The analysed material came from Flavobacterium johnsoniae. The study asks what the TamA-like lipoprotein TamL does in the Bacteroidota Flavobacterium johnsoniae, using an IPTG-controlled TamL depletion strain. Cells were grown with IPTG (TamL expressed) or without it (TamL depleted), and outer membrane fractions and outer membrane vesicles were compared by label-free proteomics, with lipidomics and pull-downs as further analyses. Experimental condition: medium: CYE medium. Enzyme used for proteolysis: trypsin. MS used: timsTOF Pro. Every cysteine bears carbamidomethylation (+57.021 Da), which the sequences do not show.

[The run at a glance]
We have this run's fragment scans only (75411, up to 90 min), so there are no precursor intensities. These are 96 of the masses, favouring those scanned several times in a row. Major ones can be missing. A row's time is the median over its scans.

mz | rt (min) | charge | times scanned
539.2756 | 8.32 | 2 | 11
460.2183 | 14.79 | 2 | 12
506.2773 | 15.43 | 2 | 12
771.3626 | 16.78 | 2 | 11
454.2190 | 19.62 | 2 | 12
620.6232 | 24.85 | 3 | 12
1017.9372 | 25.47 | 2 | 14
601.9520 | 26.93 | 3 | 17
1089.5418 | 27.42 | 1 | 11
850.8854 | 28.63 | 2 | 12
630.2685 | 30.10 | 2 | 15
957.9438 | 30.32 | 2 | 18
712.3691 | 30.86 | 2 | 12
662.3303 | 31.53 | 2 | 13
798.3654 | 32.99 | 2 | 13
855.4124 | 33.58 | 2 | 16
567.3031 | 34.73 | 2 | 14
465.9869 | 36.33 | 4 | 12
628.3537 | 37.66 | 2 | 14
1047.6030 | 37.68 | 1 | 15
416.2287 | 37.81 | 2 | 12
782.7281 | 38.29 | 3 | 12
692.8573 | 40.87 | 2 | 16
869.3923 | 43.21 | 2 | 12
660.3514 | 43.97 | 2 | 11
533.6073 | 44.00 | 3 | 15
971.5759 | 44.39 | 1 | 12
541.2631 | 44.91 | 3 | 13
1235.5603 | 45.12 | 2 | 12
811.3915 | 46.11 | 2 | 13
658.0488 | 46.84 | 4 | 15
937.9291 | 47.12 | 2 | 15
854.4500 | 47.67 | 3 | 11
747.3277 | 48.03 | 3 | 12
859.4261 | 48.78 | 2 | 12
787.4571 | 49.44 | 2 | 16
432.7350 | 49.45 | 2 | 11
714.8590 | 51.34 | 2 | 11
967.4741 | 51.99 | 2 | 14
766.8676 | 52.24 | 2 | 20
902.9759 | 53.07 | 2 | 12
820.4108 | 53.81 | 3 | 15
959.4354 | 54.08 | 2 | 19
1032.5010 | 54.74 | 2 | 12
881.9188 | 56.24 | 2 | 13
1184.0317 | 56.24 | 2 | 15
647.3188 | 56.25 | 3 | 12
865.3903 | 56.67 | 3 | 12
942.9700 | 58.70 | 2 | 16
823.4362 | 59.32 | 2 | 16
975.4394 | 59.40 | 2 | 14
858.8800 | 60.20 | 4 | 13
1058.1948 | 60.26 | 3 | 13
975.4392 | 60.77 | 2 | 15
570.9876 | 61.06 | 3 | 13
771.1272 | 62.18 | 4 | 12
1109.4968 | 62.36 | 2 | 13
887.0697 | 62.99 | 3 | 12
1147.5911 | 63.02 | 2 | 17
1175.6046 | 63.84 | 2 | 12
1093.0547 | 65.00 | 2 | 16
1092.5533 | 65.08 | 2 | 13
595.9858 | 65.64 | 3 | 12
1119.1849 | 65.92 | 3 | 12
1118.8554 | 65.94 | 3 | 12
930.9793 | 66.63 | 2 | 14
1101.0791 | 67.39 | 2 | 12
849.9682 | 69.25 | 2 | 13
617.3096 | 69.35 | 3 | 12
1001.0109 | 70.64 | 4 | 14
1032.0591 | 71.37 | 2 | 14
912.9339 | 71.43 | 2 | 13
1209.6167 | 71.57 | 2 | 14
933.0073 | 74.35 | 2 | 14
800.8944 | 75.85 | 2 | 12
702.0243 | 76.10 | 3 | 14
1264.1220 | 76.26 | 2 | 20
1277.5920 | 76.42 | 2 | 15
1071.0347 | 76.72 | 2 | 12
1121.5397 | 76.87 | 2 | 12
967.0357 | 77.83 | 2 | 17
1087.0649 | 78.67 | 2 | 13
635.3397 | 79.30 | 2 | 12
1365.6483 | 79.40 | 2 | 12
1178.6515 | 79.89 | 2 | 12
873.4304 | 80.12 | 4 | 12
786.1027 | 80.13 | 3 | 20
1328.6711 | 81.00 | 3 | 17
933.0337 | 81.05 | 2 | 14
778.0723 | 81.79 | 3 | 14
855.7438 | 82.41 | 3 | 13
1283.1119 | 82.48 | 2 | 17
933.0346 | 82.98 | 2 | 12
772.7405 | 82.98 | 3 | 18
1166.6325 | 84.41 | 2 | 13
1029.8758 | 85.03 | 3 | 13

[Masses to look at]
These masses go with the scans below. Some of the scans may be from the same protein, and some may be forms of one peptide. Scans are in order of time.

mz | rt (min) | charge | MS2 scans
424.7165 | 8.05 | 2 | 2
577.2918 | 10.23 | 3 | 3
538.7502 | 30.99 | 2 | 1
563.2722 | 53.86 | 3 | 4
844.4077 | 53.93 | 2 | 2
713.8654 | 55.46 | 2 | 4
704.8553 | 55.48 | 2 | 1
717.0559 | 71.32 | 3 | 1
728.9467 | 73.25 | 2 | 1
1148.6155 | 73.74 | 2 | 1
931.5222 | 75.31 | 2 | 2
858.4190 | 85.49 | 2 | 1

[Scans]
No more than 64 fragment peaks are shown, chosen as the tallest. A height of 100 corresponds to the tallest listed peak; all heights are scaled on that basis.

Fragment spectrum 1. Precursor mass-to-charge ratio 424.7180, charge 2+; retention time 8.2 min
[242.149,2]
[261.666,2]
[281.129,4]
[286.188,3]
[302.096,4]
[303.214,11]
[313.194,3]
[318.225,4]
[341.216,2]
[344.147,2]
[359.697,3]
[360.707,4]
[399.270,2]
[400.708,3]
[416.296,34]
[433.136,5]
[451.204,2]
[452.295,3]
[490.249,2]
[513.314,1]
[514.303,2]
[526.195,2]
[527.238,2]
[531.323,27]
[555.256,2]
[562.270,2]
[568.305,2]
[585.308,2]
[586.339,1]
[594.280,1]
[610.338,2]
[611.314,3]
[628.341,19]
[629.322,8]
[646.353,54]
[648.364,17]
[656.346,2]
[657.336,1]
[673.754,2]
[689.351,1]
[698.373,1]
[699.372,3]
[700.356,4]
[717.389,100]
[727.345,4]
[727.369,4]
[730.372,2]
Top candidate: MADDLKR
Estimated confidence: 99%
Interpreted peaks:
303.214	y2 +KR
416.296	y3 +L
531.323	y4 +D
646.353	y5 +D
717.389	y6 +A
433.136	b4
286.188	y2-NH3
399.270	y3-NH3
513.314	y4-H2O
514.303	y4-NH3
628.341	y5-H2O
629.322	y5-NH3
699.372	y6-H2O
700.356	y6-NH3
302.096	int ADD
344.147	int DDL

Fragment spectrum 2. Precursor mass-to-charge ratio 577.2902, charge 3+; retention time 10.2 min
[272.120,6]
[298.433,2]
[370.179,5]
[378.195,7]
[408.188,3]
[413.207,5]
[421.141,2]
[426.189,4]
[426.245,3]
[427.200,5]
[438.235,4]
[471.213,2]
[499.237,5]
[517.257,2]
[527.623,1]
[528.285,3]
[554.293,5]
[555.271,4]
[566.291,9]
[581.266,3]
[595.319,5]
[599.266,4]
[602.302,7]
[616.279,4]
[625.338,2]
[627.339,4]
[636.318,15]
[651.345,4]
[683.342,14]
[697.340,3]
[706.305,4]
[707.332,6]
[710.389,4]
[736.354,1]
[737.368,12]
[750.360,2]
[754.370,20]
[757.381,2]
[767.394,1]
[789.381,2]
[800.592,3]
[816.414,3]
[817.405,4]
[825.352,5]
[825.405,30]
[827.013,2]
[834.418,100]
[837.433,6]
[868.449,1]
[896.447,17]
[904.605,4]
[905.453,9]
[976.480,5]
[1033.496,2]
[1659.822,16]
Top candidate: AAEKPAEGAAPTTDTTAK
Estimated confidence: 90%
Interpreted peaks:
636.318	y6
737.368	y7 +T
834.418	y8 +P
905.453	y9 +A
976.480	y10 +A
1033.496	y11 +G
517.257	y11++
272.120	b3 +AAE
697.340	b7
754.370	b8 +G
825.405	b9 +A
413.207	b9++
896.447	b10 +A
816.414	y8-H2O
817.405	y8-NH3
736.354	b8-H2O
868.449	a10

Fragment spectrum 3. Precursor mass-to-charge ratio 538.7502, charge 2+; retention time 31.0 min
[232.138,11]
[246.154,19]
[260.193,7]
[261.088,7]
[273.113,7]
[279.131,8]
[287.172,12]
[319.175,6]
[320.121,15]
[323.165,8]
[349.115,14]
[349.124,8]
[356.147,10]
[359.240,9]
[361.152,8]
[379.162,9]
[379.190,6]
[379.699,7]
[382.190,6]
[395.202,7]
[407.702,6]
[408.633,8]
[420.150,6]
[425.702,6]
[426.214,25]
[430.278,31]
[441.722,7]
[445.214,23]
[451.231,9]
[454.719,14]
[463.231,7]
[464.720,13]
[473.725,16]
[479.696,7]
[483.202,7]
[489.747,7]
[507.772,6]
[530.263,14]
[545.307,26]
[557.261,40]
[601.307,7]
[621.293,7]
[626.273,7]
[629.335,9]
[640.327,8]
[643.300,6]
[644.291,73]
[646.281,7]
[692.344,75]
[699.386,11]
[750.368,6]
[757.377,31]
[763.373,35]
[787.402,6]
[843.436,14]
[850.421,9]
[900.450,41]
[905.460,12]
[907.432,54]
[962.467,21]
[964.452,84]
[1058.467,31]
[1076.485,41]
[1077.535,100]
Top candidate: DGFISMGHGR
Estimated confidence: 99%
Interpreted peaks:
232.138	y2 +GR
426.214	y4 +GH
557.261	y5 +M
279.131	y5++
644.291	y6 +S
757.377	y7 +I
379.190	y7++
320.121	b3 +DGF
626.273	y6-H2O
1076.485	p

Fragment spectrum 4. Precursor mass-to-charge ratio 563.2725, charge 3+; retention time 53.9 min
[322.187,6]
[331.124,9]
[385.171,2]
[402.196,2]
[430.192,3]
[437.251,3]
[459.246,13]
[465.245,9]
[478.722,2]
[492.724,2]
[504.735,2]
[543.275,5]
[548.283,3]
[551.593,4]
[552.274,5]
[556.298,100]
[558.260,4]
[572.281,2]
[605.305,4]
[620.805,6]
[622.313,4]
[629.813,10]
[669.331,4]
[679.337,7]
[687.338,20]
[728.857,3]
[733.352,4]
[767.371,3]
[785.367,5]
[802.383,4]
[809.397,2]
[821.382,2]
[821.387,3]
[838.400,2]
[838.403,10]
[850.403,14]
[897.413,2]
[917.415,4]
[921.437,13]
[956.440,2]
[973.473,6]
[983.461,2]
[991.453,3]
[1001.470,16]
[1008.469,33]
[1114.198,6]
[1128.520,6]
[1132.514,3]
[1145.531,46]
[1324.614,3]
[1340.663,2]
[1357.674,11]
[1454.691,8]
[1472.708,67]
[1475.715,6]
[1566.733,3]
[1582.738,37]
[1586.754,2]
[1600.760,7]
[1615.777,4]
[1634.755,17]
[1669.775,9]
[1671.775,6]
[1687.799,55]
Top candidate: SQDVLHSAYMPHFR
Estimated confidence: 99%
Interpreted peaks:
322.187	y2 +FR
459.246	y3 +H
556.298	y4 +P
687.338	y5 +M
850.403	y6 +Y
921.437	y7 +A
1008.469	y8 +S
504.735	y8++
1145.531	y9 +H
629.813	y10++ +L
1357.674	y11 +V
679.337	y11++
1472.708	y12 +D
1600.760	y13 +Q
331.124	b3 +SQD
430.192	b4 +V
543.275	b5 +L
767.371	b7 +HS
838.403	b8 +A
1001.470	b9 +Y
1132.514	b10 +M
991.453	y8-NH3
620.805	y10-H2O++
1340.663	y11-NH3
1454.691	y12-H2O
1582.738	y13-H2O
821.382	b8-NH3
983.461	b9-H2O
492.724	b9-NH3++
402.196	a4
973.473	a9
1687.799	p
437.251	int VLHS
465.245	int DVLH

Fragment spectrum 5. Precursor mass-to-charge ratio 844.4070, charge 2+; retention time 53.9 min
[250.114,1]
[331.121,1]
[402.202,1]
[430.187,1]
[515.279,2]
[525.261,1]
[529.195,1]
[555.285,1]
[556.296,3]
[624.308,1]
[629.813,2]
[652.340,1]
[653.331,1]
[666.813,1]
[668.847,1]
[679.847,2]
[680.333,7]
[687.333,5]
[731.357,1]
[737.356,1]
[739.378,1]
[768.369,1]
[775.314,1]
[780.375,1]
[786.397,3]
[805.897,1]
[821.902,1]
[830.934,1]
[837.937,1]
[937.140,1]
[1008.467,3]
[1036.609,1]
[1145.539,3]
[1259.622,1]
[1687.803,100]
The same neutral mass as scan 4, at another charge and at about the same time. Shared peaks include scan 4's b3, b4, y4, y5, y8, y9 and y10++.
Top candidate: SQDVLHSAYMPHFR
Estimated confidence: 90%
Interpreted peaks:
556.296	y4
687.333	y5 +M
1008.467	y8 +SAY
1145.539	y9 +H
629.813	y10++ +L
331.121	b3 +SQD
430.187	b4 +V
680.333	b6 +LH
525.261	b5-H2O
652.340	a6
1687.803	p

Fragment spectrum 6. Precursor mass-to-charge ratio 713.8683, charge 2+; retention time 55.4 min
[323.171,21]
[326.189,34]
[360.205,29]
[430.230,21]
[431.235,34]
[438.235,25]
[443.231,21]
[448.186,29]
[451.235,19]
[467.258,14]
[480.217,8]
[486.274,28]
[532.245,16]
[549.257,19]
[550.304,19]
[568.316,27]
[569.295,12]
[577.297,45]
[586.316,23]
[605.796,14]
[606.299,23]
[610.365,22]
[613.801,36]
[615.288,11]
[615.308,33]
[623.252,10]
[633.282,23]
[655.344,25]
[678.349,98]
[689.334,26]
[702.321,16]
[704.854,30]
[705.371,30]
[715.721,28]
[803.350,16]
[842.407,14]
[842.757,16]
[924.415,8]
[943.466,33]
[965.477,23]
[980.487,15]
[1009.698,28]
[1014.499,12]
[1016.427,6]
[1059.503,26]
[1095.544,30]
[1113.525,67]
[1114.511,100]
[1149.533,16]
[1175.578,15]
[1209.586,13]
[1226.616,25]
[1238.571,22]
Top candidate: TVLGNTYTFPDAK
Estimated confidence: 99%
Interpreted peaks:
430.230	y4
577.297	y5 +F
678.349	y6 +T
1113.525	y10
1226.616	y11 +L
613.801	y11++
586.316	b6
1209.586	b11
467.258	b5-H2O
568.316	b6-H2O
569.295	b6-NH3
980.487	b9-NH3
704.854	p-H2O++

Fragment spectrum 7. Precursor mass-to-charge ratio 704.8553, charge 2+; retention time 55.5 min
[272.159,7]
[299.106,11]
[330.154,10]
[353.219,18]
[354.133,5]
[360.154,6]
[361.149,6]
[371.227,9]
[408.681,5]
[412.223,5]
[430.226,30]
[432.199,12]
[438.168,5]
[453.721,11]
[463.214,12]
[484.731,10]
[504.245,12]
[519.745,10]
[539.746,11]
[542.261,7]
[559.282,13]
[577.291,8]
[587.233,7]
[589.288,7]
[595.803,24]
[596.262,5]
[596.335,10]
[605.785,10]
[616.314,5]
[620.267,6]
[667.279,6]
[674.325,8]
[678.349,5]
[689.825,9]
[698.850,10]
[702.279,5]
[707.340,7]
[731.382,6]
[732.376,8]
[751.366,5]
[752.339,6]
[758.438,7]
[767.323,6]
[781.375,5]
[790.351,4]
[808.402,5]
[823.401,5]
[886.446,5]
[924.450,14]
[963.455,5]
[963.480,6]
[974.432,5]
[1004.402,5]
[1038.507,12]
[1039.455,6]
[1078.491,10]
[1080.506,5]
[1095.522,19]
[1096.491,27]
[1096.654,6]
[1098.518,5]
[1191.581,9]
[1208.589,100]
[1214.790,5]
Top candidate: TVLGNT(-h2o)YTFPDAK
Estimated confidence: 45%
Alternatives: TVLGNTYT(-h2o)FPDAK [20%]; TVLGNTYTFPD(-h2o)AK [10%]; another sequence or form [25%]
Interpreted peaks (top candidate):
430.226	y4
577.291	y5 +F
678.349	y6 +T
924.450	y8 +T(-h2o)Y
1038.507	y9 +N
519.745	y9++
1095.522	y10 +G
1208.589	y11 +L
371.227	b4
731.382	b7 +NT(-h2o)Y
1191.581	b11
412.223	y4-H2O
559.282	y5-H2O
823.401	y7-H2O
453.721	y8-H2O++
1078.491	y10-NH3
539.746	y10-NH3++
595.803	y11-H2O++
353.219	b4-H2O
360.154	int FPD
361.149	int NT(-h2o)Y

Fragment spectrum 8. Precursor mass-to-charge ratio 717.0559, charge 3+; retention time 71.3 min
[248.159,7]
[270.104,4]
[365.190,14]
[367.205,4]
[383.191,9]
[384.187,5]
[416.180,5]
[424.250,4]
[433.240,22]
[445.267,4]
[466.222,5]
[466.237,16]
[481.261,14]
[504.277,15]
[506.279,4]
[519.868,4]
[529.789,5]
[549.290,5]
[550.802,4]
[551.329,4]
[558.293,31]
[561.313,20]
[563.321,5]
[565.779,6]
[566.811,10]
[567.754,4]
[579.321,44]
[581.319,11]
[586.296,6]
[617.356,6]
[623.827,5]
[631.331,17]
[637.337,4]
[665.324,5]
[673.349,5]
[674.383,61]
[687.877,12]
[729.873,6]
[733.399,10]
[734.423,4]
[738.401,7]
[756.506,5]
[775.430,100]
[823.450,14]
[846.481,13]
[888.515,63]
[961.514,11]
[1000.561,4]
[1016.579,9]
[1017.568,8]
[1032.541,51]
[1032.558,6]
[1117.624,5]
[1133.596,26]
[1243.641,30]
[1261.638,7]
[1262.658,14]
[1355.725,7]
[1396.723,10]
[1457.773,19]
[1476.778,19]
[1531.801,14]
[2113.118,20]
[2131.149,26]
Top candidate: GAHVTLPGIDATQLTGLAGQTK
Estimated confidence: 99%
Interpreted peaks:
248.159	y2 +TK
433.240	y4 +GQ
504.277	y5 +A
617.356	y6 +L
674.383	y7 +G
775.430	y8 +T
888.515	y9 +L
1016.579	y10 +Q
1117.624	y11 +T
365.190	b4
466.237	b5 +T
579.321	b6 +L
733.399	b8 +PG
367.205	b8++
846.481	b9 +I
961.514	b10 +D
481.261	b10++
1032.541	b11 +A
1133.596	b12 +T
1261.638	b13 +Q
631.331	b13++
687.877	b14++ +L
738.401	b15++ +T
823.450	b17++ +GL
550.802	y11-NH3++
561.313	b6-H2O
558.293	b12-H2O++
1243.641	b13-H2O
1457.773	b15-H2O
729.873	b15-NH3++
551.329	a6
383.191	int PGID
416.180	int DATQ

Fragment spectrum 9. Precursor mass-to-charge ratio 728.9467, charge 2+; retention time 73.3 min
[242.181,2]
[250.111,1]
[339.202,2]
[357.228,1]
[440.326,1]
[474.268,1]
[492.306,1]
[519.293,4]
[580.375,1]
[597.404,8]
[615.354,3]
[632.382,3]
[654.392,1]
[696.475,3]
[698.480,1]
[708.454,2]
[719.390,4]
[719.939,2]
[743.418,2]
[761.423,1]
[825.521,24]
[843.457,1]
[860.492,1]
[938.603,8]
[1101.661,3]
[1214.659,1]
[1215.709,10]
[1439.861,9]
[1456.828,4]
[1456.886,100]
Top candidate: KLNYIEVPLLVR
Estimated confidence: 99%
Interpreted peaks:
597.404	y5
696.475	y6 +V
825.521	y7 +E
938.603	y8 +I
1101.661	y9 +Y
1215.709	y10 +N
519.293	b4
632.382	b5 +I
761.423	b6 +E
860.492	b7 +V
580.375	y5-NH3
339.202	b3-NH3
615.354	b5-NH3
743.418	b6-H2O
843.457	b7-NH3
719.939	p-H2O++
1456.886	p

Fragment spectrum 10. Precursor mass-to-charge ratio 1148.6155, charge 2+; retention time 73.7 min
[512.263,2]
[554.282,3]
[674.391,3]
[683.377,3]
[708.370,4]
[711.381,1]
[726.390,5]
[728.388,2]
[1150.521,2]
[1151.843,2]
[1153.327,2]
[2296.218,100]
Compared with scan 8, the neutral mass is about 147.07 Da heavier. The peaks in common include scan 8's y7. Shifted by that mass: scan 8's b4 to 512.263 (b5 here), b6 to 726.390 (b7 here).
Top candidate: FGAHVTLPGIDATQLTGLAGQTK
Estimated confidence: 60%
Alternatives: another sequence or form [40%]
Interpreted peaks:
674.391	y7
512.263	b5
726.390	b7 +TL
728.388	y15-H2O++
708.370	b7-H2O
2296.218	p

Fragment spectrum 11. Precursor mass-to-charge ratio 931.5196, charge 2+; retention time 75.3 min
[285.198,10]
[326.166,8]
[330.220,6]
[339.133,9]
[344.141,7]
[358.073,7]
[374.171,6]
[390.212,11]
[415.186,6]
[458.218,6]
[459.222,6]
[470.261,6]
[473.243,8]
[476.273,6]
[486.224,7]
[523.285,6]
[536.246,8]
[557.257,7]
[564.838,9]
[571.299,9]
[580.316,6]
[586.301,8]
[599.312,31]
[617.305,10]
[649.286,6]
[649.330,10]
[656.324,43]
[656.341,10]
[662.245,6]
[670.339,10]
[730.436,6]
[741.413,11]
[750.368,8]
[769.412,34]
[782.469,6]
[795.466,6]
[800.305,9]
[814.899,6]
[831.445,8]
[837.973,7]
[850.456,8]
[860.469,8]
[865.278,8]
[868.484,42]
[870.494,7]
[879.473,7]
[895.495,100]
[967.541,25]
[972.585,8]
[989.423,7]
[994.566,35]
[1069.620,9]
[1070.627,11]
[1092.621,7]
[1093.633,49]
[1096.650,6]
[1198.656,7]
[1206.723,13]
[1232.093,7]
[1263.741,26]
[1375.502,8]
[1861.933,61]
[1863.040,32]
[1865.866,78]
Top candidate: AVEDALGIVVPPNAEIVR
Estimated confidence: 90%
Interpreted peaks:
895.495	y8
994.566	y9 +V
1093.633	y10 +V
1206.723	y11 +I
1263.741	y12 +G
415.186	b4
486.224	b5 +A
599.312	b6 +L
656.324	b7 +G
769.412	b8 +I
868.484	b9 +V
967.541	b10 +V
837.973	y16-NH3++
850.456	b9-H2O
741.413	a8

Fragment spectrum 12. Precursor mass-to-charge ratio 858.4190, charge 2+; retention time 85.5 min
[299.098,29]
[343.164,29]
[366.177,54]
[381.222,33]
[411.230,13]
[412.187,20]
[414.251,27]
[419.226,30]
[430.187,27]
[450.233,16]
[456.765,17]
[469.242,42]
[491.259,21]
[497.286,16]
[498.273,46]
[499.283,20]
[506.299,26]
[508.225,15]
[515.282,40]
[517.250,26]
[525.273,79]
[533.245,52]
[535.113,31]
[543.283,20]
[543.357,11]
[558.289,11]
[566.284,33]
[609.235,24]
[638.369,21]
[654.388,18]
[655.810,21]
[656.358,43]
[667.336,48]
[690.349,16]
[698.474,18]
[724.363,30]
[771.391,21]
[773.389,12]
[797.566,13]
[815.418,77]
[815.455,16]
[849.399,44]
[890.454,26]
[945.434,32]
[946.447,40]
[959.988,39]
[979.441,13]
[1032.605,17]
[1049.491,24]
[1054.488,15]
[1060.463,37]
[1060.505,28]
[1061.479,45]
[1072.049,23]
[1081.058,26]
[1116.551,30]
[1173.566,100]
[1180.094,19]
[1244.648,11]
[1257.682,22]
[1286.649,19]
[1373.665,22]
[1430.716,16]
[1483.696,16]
Top candidate: N(deam)GLGSILDMFTGGAFSK
Estimated confidence: 95%
Interpreted peaks:
566.284	y6
667.336	y7 +T
945.434	y9 +MF
1060.463	y10 +D
1173.566	y11 +L
1286.649	y12 +I
1373.665	y13 +S
1430.716	y14 +G
343.164	b4
430.187	b5 +S
543.283	b6 +I
656.358	b7 +L
771.391	b8 +D
1049.491	b10 +MF
491.259	y5-H2O
412.187	b5-H2O
525.273	b6-H2O
515.282	a6
849.399	p-H2O++

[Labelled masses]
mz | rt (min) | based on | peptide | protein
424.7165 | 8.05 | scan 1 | MADDLKR | secY
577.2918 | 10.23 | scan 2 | AAEKPAEGAAPTTDTTAK | cytochrome-c oxidase (A0A1M6RCL9)
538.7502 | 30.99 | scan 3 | DGFISMGHGR | Chromosome partitioning protein, ParB family (A0A1M7DPR8)
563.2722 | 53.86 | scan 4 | SQDVLHSAYMPHFR | cytochrome-c oxidase (A0A1M6RCL9)
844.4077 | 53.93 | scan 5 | SQDVLHSAYMPHFR | cytochrome-c oxidase (A0A1M6RCL9)
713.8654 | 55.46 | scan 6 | TVLGNTYTFPDAK | Outer membrane protein beta-barrel domain-containing protein (A5FHH3)
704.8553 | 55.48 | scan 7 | TVLGNT(-h2o)YTFPDAK (only a guess) | Outer membrane protein beta-barrel domain-containing protein (A5FHH3), if the peptide is right
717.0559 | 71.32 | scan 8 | GAHVTLPGIDATQLTGLAGQTK | secY
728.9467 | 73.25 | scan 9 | KLNYIEVPLLVR | Outer membrane protein beta-barrel domain-containing protein (A5FHH3)
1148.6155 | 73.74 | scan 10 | FGAHVTLPGIDATQLTGLAGQTK (uncertain) | secY, if the peptide is right
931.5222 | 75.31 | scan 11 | AVEDALGIVVPPNAEIVR | Nickel-dependent hydrogenase, large subunit (A5FD05)
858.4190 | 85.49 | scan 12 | N(deam)GLGSILDMFTGGAFSK | secY

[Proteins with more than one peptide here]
- Scans 1, 8 and 12: 3 peptides of Protein translocase subunit SecY (secY, A0A1M7D911). These scans cover residues 34-72 and 343-349 of its 448 residues. Scan 10 may belong here too.
- Scans 2, 4 and 5: 2 peptides of cytochrome-c oxidase (SAMN05444388_101275, A0A1M6RCL9). These scans cover residues 235-248 and 357-374 of its 396 residues.
- Scans 6 and 9: 2 peptides of Outer membrane protein beta-barrel domain-containing protein (Fjoh_2314, A5FHH3). These scans cover residues 102-113 and 189-201 of its 214 residues. Scan 7 may belong here too.